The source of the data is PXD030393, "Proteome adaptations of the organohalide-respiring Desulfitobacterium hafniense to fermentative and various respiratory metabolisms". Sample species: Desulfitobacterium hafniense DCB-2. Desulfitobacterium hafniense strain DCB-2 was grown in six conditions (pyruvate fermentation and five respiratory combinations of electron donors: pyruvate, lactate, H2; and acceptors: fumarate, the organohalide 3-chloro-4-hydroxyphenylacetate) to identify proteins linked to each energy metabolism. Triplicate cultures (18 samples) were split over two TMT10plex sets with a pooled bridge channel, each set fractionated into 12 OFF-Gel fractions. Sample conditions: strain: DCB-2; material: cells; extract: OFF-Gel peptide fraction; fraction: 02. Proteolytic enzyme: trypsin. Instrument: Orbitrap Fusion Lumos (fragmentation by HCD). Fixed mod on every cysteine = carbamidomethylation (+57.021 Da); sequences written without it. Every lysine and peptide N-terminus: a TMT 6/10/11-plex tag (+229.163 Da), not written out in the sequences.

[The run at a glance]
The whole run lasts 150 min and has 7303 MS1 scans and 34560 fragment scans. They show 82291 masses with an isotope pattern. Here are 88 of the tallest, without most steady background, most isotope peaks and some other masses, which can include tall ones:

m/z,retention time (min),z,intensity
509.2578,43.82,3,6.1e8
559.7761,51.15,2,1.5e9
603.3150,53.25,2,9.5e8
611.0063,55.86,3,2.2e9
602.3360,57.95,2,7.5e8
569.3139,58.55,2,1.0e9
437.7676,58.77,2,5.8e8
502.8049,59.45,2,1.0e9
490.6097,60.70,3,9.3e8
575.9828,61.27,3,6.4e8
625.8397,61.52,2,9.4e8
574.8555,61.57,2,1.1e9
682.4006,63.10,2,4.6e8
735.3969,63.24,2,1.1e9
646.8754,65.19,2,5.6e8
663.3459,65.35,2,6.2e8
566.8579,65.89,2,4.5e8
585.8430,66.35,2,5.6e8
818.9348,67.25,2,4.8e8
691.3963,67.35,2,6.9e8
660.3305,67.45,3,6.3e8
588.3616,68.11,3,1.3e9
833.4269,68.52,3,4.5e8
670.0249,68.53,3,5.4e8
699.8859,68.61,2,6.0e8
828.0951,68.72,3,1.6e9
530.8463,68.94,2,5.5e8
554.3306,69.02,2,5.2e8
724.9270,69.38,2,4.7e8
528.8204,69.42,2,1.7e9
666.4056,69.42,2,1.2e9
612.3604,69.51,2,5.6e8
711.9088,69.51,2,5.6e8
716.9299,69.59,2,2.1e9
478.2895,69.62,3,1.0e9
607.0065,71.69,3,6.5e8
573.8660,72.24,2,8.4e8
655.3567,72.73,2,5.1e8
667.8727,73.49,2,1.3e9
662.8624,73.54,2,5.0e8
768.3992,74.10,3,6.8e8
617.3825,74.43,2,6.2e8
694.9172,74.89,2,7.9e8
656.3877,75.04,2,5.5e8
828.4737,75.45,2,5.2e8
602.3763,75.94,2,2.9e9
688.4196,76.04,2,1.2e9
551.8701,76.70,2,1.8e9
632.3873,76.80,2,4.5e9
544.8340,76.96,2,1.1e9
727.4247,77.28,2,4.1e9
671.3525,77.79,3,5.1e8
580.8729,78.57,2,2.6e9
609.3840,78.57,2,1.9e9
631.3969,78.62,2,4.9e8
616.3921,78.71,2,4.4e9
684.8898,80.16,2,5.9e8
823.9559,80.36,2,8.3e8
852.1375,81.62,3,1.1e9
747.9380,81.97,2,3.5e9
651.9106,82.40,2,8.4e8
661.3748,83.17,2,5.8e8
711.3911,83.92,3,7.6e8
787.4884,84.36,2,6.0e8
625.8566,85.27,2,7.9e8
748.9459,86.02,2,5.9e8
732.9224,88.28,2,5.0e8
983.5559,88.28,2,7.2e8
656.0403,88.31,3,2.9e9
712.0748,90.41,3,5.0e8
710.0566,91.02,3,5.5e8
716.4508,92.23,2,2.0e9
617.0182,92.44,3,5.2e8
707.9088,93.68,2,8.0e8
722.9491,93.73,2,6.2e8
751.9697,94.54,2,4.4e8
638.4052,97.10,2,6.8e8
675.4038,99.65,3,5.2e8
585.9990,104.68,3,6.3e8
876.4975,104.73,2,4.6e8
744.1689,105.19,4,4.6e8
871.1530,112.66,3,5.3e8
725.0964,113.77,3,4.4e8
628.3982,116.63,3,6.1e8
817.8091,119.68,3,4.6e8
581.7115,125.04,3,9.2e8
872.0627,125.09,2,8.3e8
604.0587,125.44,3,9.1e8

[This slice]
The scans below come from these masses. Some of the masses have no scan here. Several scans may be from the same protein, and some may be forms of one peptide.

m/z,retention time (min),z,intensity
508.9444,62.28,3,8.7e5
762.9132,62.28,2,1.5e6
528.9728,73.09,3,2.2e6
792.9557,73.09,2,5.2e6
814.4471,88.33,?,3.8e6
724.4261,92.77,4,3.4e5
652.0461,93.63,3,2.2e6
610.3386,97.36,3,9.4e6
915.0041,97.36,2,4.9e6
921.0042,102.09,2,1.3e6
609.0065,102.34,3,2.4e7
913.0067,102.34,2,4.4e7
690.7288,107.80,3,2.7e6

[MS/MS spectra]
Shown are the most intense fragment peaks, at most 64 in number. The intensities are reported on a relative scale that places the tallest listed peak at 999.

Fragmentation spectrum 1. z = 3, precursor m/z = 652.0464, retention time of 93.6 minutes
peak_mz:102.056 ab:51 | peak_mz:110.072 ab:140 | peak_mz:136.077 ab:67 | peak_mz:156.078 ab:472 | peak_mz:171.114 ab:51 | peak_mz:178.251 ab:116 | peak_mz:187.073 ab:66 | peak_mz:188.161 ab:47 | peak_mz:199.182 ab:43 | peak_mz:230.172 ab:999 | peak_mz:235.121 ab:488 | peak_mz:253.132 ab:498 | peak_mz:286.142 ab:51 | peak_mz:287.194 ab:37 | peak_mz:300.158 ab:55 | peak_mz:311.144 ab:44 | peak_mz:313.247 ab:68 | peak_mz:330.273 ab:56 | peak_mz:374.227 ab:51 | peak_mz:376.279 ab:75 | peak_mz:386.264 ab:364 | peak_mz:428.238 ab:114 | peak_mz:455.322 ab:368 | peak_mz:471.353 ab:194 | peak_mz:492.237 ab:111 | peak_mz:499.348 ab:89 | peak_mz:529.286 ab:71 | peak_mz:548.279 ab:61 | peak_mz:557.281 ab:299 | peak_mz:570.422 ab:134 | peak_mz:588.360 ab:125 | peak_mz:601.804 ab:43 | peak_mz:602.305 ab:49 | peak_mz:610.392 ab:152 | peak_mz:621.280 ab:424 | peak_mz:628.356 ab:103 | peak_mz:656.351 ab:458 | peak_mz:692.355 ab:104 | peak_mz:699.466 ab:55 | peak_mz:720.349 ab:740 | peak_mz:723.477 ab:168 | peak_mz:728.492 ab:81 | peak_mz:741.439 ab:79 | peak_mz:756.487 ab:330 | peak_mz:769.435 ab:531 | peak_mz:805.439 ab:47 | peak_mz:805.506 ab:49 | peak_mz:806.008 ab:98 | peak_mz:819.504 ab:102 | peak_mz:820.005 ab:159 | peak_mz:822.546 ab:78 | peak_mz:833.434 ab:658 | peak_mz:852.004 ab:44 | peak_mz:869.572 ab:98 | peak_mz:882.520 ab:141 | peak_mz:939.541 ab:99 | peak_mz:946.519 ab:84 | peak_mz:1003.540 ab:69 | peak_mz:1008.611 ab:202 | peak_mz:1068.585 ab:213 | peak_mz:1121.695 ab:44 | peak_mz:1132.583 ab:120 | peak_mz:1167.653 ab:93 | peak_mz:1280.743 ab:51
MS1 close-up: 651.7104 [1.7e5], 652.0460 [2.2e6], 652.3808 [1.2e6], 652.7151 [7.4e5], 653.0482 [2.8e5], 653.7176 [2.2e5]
Ranking:
  M[Oxidation]DEVLIGEVIKPH (prob. 99%)
Annotation: 102.056 (E immonium) | 110.072 (H immonium) | 156.078 (y1) | 230.172 (intact tag) | 235.121 (y2-H2O) | 253.132 (y2) | 286.142 (GEV internal) | 300.158 (IGE internal) | 428.238 (b2-CH4SO) | 492.237 (b2) | 557.281 (b3-CH4SO) | 570.422 (VIK internal) | 610.392 (y3) | 621.280 (b3) | 656.351 (b4-CH4SO) | 692.355 (a4) | 699.466 (EVIK internal) | 720.349 (b4) | 723.477 (y4) | 769.435 (b5-CH4SO) | 805.439 (a5) | 822.546 (y5) | 833.434 (b5) | 882.520 (b6-CH4SO) | 939.541 (b7-CH4SO) | 946.519 (b6) | 1003.540 (b7) | 1008.611 (y7) | 1068.585 (b8-CH4SO) | 1121.695 (y8) | 1132.583 (b8) | 1167.653 (b9-CH4SO) | 1280.743 (b10-CH4SO)

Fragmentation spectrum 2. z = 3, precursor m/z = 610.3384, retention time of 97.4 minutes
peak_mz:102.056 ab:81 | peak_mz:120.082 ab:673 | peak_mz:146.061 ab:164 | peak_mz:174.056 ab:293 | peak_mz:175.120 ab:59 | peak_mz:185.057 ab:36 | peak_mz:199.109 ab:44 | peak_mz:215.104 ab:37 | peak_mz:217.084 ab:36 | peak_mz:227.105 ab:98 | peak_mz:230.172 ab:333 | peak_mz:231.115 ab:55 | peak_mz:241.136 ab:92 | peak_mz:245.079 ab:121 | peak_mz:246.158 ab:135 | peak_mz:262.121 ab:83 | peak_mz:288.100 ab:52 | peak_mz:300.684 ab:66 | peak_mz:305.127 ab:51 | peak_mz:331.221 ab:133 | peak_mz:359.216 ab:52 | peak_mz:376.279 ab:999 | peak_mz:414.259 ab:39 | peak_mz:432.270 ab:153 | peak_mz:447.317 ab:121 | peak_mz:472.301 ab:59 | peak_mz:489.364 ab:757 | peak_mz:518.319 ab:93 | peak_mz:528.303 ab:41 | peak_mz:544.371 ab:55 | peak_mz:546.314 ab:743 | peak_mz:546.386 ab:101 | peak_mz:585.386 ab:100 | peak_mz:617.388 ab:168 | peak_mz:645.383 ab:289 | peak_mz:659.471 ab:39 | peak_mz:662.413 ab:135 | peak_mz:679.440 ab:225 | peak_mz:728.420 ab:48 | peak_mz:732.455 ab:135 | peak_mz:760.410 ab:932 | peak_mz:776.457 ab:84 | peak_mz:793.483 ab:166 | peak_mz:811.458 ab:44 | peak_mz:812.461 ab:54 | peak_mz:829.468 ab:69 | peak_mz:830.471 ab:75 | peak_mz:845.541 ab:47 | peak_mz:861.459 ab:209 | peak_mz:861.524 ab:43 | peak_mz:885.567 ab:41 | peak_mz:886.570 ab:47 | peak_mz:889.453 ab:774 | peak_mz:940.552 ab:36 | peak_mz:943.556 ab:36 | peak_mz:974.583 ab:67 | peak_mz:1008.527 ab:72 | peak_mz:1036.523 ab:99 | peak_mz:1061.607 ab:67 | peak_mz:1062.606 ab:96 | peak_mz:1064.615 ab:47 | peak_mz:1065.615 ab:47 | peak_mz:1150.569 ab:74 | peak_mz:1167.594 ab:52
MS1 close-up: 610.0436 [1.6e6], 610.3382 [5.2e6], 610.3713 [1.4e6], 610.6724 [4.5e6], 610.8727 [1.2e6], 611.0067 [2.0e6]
Ranking:
  TTNVDEFNW[Trp->Kynurenin]LK (prob. 90%)
Annotation: 102.056 (E immonium) | 120.082 (F immonium) | 215.104 (VD internal) | 217.084 (DE-CO internal) | 230.172 (intact tag) | 245.079 (DE internal) | 262.121 (FN internal) | 305.127 (NW[Trp->Kynurenin] internal) | 331.221 (b1) | 376.279 (y1) | 414.259 (b2-H2O) | 432.270 (b2) | 489.364 (y2) | 518.319 (a3) | 528.303 (b3-H2O) | 546.314 (b3) | 617.388 (a4) | 645.383 (b4) | 662.413 (y3-NH3) | 679.440 (y3) | 760.410 (b5) | 776.457 (y4-NH3) | 793.483 (y4) | 861.459 (a6) | 889.453 (b6) | 940.552 (y5) | 1008.527 (a7) | 1036.523 (b7) | 1150.569 (b8) | 1167.594 (y7-NH3)

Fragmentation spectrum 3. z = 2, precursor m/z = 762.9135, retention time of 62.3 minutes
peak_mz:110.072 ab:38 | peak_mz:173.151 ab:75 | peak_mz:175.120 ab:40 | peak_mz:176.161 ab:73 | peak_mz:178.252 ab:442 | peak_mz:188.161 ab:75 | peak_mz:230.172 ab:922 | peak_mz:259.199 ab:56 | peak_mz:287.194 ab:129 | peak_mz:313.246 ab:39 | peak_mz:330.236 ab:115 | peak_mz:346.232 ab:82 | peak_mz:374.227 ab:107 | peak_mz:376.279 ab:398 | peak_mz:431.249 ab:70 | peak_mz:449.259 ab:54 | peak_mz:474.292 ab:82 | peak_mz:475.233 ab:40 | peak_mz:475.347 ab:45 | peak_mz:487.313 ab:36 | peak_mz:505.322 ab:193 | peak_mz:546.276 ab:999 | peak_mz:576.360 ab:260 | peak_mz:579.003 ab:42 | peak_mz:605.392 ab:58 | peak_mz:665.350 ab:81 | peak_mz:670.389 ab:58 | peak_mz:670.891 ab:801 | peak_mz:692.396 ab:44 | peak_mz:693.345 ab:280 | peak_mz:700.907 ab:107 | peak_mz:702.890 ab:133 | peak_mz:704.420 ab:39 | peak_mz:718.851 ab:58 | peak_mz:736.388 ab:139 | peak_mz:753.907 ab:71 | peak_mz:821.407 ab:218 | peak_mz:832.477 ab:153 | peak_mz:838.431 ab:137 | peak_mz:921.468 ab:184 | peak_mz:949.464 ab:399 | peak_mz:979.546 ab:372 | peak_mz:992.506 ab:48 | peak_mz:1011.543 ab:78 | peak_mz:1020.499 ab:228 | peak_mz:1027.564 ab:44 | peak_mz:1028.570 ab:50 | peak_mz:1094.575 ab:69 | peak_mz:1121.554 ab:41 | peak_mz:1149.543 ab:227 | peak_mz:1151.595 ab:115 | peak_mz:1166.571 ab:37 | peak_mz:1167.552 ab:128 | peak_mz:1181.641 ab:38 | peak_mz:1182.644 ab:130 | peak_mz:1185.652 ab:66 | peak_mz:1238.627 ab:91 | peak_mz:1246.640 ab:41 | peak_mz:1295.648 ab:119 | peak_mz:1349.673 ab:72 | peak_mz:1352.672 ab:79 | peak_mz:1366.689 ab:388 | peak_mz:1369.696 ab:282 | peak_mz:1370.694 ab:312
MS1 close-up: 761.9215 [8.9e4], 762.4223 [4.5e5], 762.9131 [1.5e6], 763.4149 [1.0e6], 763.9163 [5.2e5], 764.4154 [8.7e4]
Ranking:
  GSGDFAGQAEK (prob. 99%)
Annotation: 230.172 (intact tag) | 259.199 (a1) | 287.194 (b1) | 346.232 (a2) | 374.227 (b2) | 376.279 (y1) | 431.249 (b3) | 487.313 (y2-H2O) | 505.322 (y2) | 546.276 (b4) | 576.360 (y3) | 665.350 (a5) | 693.345 (b5) | 704.420 (y4) | 753.907 (parent-H2O^2) | 821.407 (b7) | 832.477 (y6) | 921.468 (a8) | 949.464 (b8) | 979.546 (y7) | 992.506 (a9) | 1020.499 (b9) | 1094.575 (y8) | 1121.554 (a10) | 1149.543 (b10) | 1151.595 (y9) | 1238.627 (y10)

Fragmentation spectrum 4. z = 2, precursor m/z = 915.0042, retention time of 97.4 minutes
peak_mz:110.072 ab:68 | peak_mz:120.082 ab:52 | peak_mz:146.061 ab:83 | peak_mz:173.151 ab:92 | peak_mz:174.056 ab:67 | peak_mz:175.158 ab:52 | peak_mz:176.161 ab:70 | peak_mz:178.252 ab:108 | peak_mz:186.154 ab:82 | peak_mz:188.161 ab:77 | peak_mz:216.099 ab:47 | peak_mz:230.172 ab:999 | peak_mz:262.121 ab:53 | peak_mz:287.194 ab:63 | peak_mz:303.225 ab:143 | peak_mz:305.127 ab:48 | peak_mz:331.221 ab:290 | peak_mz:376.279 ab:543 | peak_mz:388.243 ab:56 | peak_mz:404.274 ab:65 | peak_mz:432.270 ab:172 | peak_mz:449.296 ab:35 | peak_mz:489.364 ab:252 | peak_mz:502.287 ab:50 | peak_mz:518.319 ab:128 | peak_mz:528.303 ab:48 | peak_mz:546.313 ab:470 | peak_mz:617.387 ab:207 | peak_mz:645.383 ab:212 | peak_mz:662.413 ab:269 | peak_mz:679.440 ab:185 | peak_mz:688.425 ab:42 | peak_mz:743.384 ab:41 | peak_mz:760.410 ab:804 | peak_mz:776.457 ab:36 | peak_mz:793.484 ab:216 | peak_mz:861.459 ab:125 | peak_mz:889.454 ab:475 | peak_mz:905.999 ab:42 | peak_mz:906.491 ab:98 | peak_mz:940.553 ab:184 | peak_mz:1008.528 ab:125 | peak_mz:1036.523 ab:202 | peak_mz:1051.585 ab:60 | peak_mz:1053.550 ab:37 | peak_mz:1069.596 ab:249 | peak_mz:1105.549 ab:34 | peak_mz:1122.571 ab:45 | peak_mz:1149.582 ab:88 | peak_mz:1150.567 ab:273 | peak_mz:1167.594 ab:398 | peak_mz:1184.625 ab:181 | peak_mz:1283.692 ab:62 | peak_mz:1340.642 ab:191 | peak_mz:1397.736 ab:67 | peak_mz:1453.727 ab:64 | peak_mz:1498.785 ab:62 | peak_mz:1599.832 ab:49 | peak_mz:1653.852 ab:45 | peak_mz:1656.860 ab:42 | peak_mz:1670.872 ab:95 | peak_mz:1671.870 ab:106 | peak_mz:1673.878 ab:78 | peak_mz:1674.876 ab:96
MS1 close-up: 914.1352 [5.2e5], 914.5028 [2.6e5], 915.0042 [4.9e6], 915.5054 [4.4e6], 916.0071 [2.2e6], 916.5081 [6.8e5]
Same neutral mass as scan 2, in a different charge state and at about the same time. The peaks in common include that scan's b6, b7, b8, y1, y2, y3, y4 and y5.
Ranking:
  TTNVDEFNW[Trp->Kynurenin]LK (prob. 90%)
Annotation: 120.082 (F immonium) | 216.099 (TN internal) | 230.172 (intact tag) | 262.121 (FN internal) | 303.225 (a1) | 305.127 (NW[Trp->Kynurenin] internal) | 331.221 (b1) | 376.279 (y1) | 404.274 (a2) | 432.270 (b2) | 489.364 (y2) | 518.319 (a3) | 528.303 (b3-H2O) | 546.313 (b3) | 617.387 (a4) | 645.383 (b4) | 662.413 (y3-NH3) | 679.440 (y3) | 743.384 (b5-NH3) | 760.410 (b5) | 776.457 (y4-NH3) | 793.484 (y4) | 861.459 (a6) | 889.454 (b6) | 905.999 (parent-H2O^2) | 906.491 (parent-NH3^2) | 940.553 (y5) | 1008.528 (a7) | 1036.523 (b7) | 1051.585 (y6-H2O) | 1069.596 (y6) | 1122.571 (a8) | 1150.567 (b8) | 1167.594 (y7-NH3) | 1184.625 (y7) | 1283.692 (y8) | 1340.642 (b9) | 1397.736 (y9) | 1453.727 (b10) | 1498.785 (y10)

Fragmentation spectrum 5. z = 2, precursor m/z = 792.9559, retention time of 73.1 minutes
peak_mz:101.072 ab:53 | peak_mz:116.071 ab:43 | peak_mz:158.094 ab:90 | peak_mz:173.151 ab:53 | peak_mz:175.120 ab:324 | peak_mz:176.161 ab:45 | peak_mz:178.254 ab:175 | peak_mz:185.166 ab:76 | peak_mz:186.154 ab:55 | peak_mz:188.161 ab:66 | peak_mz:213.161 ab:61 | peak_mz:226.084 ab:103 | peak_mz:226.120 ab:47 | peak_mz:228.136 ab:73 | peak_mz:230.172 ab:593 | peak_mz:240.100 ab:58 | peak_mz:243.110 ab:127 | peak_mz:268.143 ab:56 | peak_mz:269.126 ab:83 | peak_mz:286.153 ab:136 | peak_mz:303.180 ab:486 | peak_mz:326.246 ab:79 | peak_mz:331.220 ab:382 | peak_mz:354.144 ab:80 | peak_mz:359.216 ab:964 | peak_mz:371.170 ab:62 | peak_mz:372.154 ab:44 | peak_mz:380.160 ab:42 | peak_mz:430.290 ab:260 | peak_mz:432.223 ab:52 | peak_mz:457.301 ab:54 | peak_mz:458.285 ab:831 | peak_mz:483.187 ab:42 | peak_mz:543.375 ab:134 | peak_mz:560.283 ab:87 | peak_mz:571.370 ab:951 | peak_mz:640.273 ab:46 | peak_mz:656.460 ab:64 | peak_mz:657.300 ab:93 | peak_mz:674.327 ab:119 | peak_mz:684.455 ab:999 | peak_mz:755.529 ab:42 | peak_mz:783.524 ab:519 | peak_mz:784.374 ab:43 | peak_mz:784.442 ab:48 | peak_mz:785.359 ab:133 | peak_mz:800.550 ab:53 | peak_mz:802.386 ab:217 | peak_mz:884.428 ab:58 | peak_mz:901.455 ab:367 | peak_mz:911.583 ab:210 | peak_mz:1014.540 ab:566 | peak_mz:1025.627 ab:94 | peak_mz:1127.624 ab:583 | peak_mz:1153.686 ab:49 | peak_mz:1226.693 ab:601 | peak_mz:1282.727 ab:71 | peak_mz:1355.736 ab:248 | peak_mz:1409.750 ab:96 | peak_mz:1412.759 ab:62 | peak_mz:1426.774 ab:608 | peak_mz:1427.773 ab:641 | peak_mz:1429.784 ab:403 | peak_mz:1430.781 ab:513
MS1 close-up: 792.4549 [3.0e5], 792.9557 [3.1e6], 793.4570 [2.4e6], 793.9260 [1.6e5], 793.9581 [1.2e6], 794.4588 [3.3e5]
Ranking:
  EVILVQNQEQR (prob. 99%)
Annotation: 101.072 (Q immonium) | 158.094 (y1-NH3) | 175.120 (y1) | 185.166 (VI-CO internal) | 213.161 (VI internal) | 228.136 (VQ internal) | 230.172 (intact tag) | 243.110 (QN internal) | 286.153 (y2-NH3) | 303.180 (y2) | 326.246 (VIL internal) | 331.220 (a1) | 354.144 (NQE-H2O internal) | 359.216 (b1) | 371.170 (QNQ internal) | 372.154 (NQE internal) | 430.290 (a2) | 432.223 (y3) | 458.285 (b2) | 543.375 (a3) | 560.283 (y4) | 571.370 (b3) | 656.460 (a4) | 657.300 (y5-NH3) | 674.327 (y5) | 684.455 (b4) | 755.529 (a5) | 783.524 (b5) | 784.374 (y6-H2O) | 784.442 (parent-NH3^2) | 785.359 (y6-NH3) | 802.386 (y6) | 884.428 (y7-NH3) | 901.455 (y7) | 911.583 (b6) | 1014.540 (y8) | 1025.627 (b7) | 1127.624 (y9) | 1153.686 (b8) | 1226.693 (y10) | 1282.727 (b9)

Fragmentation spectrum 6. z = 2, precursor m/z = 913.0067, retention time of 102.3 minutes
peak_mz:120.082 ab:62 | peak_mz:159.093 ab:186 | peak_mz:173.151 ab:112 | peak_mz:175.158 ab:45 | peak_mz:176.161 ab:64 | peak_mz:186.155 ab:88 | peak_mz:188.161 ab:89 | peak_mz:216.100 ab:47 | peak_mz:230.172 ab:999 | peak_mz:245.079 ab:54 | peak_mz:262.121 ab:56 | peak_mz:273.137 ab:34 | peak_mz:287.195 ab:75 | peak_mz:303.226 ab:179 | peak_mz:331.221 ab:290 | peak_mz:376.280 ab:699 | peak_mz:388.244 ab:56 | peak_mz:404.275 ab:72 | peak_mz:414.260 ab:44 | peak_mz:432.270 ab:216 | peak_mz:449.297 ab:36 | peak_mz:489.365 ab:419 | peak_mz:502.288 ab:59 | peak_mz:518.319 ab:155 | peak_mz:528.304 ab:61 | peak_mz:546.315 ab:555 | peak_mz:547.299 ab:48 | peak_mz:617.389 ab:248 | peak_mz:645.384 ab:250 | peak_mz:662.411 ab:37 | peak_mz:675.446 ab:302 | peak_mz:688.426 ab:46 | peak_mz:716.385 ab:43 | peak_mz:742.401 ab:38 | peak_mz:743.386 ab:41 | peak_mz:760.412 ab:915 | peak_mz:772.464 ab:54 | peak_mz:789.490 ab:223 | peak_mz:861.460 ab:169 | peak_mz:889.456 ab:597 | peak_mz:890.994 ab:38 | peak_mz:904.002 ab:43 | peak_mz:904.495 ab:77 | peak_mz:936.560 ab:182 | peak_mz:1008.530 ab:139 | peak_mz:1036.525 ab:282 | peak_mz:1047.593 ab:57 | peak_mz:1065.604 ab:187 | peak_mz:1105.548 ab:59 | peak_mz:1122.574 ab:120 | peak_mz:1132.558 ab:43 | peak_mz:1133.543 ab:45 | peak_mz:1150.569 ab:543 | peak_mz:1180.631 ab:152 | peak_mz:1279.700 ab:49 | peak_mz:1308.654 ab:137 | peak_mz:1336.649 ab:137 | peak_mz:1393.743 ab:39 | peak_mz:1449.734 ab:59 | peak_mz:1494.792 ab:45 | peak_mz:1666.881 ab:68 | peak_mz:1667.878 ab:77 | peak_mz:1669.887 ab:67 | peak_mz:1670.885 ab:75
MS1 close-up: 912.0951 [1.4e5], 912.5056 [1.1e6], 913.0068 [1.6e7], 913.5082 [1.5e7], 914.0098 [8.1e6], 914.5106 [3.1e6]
Compared with scan 2, the neutral mass is about 3.99 Da lighter. Shared peaks include that scan's b3, b4, b5, b6, b7, b8, y1 and y2. Moved by the same mass: scan 2's y3 to 675.446, y4 to 789.490, y5 to 936.560.
Ranking:
  TTNVDEFNWLK (prob. 99%)
Annotation: 120.082 (F immonium) | 159.093 (W immonium) | 216.100 (TN internal) | 230.172 (intact tag) | 245.079 (DE internal) | 262.121 (FN internal) | 303.226 (a1) | 331.221 (b1) | 376.280 (y1) | 404.275 (a2) | 414.260 (b2-H2O) | 432.270 (b2) | 489.365 (y2) | 518.319 (a3) | 528.304 (b3-H2O) | 546.315 (b3) | 617.389 (a4) | 645.384 (b4) | 675.446 (y3) | 742.401 (b5-H2O) | 743.386 (b5-NH3) | 760.412 (b5) | 772.464 (y4-NH3) | 789.490 (y4) | 861.460 (a6) | 889.456 (b6) | 904.002 (parent-H2O^2) | 904.495 (parent-NH3^2) | 936.560 (y5) | 1008.530 (a7) | 1036.525 (b7) | 1047.593 (y6-H2O) | 1065.604 (y6) | 1122.574 (a8) | 1132.558 (b8-H2O) | 1133.543 (b8-NH3) | 1150.569 (b8) | 1180.631 (y7) | 1279.700 (y8) | 1308.654 (a9) | 1336.649 (b9) | 1393.743 (y9) | 1449.734 (b10) | 1494.792 (y10)

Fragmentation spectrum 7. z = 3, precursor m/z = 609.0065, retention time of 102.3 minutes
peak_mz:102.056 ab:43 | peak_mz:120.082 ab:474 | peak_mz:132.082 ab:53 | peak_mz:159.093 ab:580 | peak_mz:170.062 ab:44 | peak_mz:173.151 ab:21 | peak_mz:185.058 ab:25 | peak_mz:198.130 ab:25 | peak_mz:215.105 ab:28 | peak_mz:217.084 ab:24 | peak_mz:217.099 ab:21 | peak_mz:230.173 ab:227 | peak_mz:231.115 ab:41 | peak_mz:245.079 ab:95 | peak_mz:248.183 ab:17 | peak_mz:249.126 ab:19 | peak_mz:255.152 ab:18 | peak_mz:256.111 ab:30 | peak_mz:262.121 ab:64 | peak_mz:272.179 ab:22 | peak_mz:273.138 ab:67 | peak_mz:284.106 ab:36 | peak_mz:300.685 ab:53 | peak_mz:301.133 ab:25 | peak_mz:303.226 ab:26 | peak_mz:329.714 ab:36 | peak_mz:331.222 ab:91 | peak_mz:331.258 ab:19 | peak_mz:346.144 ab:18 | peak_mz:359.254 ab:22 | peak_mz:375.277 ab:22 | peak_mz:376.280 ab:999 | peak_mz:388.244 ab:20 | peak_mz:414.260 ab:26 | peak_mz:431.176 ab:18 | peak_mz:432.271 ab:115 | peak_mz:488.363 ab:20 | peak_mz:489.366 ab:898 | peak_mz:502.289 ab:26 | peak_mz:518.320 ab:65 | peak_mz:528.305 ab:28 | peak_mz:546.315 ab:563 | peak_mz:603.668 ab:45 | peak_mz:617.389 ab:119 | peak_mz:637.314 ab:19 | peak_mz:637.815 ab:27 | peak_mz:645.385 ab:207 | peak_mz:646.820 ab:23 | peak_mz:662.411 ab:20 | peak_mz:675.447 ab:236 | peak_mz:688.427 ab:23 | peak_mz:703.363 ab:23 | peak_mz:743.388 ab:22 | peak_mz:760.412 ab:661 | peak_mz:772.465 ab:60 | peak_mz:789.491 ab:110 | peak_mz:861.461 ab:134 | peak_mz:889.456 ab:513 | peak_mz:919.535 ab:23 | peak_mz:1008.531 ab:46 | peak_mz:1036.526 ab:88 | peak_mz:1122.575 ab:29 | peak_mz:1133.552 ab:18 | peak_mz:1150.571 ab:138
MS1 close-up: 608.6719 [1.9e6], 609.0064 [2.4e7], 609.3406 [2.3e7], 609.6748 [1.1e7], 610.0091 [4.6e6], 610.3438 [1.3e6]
Same neutral mass as scan 6, in a different charge state and at about the same time. Recurring here: that scan's b5, b6, b7, b8, y1, y2, y3 and y4.
Ranking:
  TTNVDEFNWLK (prob. 99%)
Annotation: 102.056 (E immonium) | 120.082 (F immonium) | 159.093 (W immonium) | 215.105 (VD internal) | 217.084 (DE-CO internal) | 230.173 (intact tag) | 245.079 (DE internal) | 262.121 (FN internal) | 273.138 (NW-CO internal) | 301.133 (NW internal) | 303.226 (a1) | 329.714 (y3-NH3^2) | 331.222 (b1) | 359.254 (y1-NH3) | 376.280 (y1) | 414.260 (b2-H2O) | 432.271 (b2) | 489.366 (y2) | 518.320 (a3) | 528.305 (b3-H2O) | 546.315 (b3) | 617.389 (a4) | 645.385 (b4) | 675.447 (y3) | 743.388 (b5-NH3) | 760.412 (b5) | 772.465 (y4-NH3) | 789.491 (y4) | 861.461 (a6) | 889.456 (b6) | 919.535 (y5-NH3) | 1008.531 (a7) | 1036.526 (b7) | 1122.575 (a8) | 1133.552 (b8-NH3) | 1150.571 (b8)

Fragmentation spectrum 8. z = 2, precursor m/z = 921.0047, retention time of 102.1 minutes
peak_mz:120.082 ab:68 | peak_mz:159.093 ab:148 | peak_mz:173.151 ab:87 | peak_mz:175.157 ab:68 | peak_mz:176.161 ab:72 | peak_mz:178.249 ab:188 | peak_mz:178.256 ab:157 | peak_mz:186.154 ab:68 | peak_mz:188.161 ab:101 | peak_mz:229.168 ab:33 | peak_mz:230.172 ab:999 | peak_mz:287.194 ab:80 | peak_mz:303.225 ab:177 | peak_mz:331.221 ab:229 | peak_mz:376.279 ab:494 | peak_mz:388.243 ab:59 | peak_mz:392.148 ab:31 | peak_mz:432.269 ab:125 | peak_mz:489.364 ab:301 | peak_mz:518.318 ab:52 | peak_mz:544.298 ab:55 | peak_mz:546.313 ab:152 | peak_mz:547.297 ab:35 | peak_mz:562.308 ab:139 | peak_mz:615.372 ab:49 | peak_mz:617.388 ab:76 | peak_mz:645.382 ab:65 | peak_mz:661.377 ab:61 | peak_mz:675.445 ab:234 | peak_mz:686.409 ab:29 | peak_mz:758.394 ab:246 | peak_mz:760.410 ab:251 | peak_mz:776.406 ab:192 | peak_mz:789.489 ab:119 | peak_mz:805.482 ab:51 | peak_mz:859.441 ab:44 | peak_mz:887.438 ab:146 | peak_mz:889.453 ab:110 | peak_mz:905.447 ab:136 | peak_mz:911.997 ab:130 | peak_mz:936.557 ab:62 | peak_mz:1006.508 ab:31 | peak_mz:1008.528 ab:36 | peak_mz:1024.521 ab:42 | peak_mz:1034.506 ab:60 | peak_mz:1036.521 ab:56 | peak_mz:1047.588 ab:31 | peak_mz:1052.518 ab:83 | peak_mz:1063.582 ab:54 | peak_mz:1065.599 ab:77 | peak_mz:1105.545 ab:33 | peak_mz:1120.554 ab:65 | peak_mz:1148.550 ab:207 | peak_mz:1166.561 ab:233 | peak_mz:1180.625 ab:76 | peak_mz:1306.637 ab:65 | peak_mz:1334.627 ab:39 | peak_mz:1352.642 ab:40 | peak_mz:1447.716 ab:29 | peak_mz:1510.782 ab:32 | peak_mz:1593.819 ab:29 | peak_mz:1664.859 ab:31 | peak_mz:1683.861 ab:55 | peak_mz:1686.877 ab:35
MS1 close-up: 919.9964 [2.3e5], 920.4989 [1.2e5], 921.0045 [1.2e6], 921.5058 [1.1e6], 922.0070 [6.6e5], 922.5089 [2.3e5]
Ranking: no reliable match

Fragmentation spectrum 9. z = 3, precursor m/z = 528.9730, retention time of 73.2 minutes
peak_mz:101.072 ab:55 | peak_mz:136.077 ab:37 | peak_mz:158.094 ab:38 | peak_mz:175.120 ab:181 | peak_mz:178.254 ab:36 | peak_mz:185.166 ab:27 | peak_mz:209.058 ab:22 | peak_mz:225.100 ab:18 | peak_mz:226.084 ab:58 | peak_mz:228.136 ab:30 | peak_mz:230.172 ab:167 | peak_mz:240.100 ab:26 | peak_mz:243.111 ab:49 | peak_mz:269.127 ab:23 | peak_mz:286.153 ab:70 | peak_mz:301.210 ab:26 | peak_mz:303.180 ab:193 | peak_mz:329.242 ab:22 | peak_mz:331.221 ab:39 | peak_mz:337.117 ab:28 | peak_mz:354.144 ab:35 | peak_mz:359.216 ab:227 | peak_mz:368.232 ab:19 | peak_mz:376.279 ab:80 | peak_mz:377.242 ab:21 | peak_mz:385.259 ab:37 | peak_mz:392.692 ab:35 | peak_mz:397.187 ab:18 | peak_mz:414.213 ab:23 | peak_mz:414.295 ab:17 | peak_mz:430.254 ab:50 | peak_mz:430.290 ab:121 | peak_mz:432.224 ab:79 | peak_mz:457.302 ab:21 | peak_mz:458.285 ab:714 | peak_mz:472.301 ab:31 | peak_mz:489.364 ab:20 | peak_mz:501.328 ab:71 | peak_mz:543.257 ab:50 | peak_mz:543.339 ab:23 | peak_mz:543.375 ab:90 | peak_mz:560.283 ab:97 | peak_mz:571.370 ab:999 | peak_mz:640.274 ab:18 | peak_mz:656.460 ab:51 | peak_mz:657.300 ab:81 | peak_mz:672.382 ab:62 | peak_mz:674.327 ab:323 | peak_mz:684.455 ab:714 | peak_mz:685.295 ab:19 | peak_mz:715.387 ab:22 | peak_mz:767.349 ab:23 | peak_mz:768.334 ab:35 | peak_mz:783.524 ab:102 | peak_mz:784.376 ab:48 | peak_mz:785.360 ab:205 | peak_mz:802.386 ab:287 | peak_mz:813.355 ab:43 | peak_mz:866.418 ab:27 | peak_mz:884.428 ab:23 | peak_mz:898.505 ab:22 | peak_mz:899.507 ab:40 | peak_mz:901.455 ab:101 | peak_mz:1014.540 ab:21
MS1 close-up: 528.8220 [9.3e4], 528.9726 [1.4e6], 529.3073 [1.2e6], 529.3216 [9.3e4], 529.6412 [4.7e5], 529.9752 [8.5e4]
The same neutral mass as scan 5, at another charge and at about the same time. The peaks in common include that scan's y1, y2, y3, y4, y5, y6, y7 and y8.
Ranking:
  EVILVQNQEQR (prob. 99%)
Annotation: 101.072 (Q immonium) | 158.094 (y1-NH3) | 175.120 (y1) | 228.136 (VQ internal) | 230.172 (intact tag) | 243.111 (QN internal) | 286.153 (y2-NH3) | 303.180 (y2) | 331.221 (a1) | 359.216 (b1) | 392.692 (y6-H2O^2) | 414.213 (y3-H2O) | 430.290 (a2) | 432.224 (y3) | 458.285 (b2) | 543.257 (y4-NH3) | 543.375 (a3) | 560.283 (y4) | 571.370 (b3) | 656.460 (a4) | 657.300 (y5-NH3) | 674.327 (y5) | 684.455 (b4) | 783.524 (b5) | 784.376 (y6-H2O) | 785.360 (y6-NH3) | 802.386 (y6) | 884.428 (y7-NH3) | 901.455 (y7) | 1014.540 (y8)

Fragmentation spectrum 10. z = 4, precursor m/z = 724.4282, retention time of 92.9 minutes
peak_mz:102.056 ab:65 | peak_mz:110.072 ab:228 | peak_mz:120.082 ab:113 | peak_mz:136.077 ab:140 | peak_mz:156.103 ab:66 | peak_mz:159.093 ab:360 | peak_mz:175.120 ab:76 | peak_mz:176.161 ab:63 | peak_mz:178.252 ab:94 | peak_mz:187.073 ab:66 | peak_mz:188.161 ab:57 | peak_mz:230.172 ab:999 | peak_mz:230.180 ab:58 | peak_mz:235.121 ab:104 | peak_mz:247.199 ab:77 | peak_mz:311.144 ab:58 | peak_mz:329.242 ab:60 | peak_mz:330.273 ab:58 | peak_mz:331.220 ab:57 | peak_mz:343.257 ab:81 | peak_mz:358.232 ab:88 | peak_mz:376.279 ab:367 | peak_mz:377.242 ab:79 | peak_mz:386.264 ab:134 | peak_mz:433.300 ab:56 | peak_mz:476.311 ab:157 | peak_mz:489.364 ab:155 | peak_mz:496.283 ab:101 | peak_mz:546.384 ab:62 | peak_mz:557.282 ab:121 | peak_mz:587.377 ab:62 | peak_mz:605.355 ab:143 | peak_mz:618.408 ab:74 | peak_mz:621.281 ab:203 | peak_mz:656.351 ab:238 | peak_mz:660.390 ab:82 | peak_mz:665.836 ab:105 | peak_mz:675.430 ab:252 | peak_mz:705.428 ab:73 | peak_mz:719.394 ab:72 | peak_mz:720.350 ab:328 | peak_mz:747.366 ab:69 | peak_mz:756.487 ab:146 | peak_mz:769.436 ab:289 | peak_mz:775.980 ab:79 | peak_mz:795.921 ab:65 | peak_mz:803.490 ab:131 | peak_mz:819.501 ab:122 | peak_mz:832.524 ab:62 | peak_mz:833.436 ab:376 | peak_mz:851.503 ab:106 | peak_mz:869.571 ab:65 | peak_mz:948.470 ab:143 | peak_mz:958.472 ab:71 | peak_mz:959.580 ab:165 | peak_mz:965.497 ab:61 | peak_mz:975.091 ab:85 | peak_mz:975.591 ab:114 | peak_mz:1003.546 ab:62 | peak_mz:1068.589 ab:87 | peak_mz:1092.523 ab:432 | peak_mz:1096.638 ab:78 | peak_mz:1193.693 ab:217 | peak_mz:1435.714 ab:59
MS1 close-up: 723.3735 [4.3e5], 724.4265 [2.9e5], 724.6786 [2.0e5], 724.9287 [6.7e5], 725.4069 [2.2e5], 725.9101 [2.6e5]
Relative to scan 1, this peptide measures about 940.57 Da heavier. Recurring here: that scan's b3, b4, b5 and b7. Shifted by that mass: that scan's y1 to 1096.638 (y8 here), y2 to 1193.693 (y9 here).
Ranking:
  M[Oxidation]DEVLIGEVIKPHGVQGEIK (prob. 99%)
Annotation: 102.056 (E immonium) | 110.072 (H immonium) | 230.172 (intact tag) | 376.279 (y1) | 489.364 (y2) | 557.282 (b3-CH4SO) | 618.408 (y3) | 621.281 (b3) | 656.351 (b4-CH4SO) | 675.430 (y4) | 720.350 (b4) | 769.436 (b5-CH4SO) | 775.980 (y10^2) | 803.490 (y5) | 832.524 (y11^2) | 833.436 (b5) | 851.503 (b11^2) | 959.580 (y7) | 975.091 (y14^2) | 975.591 (y14^2 isotope) | 1003.546 (b7) | 1068.589 (b8-CH4SO) | 1096.638 (y8) | 1193.693 (y9)

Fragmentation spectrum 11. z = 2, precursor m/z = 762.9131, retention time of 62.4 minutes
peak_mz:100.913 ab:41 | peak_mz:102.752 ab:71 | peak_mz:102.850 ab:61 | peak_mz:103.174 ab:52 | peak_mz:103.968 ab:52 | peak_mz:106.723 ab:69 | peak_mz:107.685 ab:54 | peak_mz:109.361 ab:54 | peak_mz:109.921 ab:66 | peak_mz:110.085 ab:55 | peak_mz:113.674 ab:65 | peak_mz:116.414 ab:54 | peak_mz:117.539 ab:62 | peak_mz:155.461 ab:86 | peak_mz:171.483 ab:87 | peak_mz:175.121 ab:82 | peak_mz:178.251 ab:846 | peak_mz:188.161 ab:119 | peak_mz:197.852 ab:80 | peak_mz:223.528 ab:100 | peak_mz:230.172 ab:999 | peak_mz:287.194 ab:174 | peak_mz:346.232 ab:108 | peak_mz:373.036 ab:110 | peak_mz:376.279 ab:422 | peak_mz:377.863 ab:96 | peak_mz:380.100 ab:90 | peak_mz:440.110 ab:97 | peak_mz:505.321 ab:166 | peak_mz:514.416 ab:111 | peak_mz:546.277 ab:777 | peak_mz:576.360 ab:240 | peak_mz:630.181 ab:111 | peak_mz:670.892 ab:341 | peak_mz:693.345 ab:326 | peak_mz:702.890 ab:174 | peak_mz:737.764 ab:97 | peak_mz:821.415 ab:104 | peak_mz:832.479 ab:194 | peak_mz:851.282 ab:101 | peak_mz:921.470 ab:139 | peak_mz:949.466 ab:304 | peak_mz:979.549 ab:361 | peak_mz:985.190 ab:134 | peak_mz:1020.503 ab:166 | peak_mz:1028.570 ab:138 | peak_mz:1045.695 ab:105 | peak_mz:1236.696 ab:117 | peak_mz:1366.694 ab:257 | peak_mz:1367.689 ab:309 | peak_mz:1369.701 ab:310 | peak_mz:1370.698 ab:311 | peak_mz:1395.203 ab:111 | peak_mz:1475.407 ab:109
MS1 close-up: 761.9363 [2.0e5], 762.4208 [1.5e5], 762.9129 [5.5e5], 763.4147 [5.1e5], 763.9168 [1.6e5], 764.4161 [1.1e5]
Same precursor as scan 3 and at about the same time. Recurring here: scan 3's b5, b8, b9, y1, y2, y3, y6 and y7.
Ranking:
  GSGDFAGQAEK (prob. 99%)
Annotation: 230.172 (intact tag) | 287.194 (b1) | 346.232 (a2) | 376.279 (y1) | 505.321 (y2) | 546.277 (b4) | 576.360 (y3) | 693.345 (b5) | 832.479 (y6) | 921.470 (a8) | 949.466 (b8) | 979.549 (y7) | 1020.503 (b9)

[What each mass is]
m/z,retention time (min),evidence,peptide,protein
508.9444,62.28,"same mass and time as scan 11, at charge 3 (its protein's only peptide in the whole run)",GSGDFAGQAEK,Radical SAM core domain-containing protein (B8G273) (rests on one peptide)
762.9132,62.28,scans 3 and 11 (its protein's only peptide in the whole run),GSGDFAGQAEK,Radical SAM core domain-containing protein (B8G273) (rests on one peptide)
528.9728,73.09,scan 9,EVILVQNQEQR,rimM
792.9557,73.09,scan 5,EVILVQNQEQR,rimM
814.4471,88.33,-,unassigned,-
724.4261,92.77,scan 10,M[Oxidation]DEVLIGEVIKPHGVQGEIK,rimM
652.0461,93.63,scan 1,M[Oxidation]DEVLIGEVIKPH,rimM
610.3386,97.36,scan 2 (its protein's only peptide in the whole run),TTNVDEFNW[Trp->Kynurenin]LK,nuoK (rests on one peptide)
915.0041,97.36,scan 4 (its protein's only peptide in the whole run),TTNVDEFNW[Trp->Kynurenin]LK,nuoK (rests on one peptide)
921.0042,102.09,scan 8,unassigned,-
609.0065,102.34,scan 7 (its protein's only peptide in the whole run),TTNVDEFNWLK,nuoK (rests on one peptide)
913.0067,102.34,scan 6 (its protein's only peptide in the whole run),TTNVDEFNWLK,nuoK (rests on one peptide)
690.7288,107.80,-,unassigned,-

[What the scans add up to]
- Scans 1, 5, 9 and 10: 3 peptides of Ribosome maturation factor RimM (rimM, Q24UA8). These scans cover residues 1-20 and 36-46 of its 170 residues.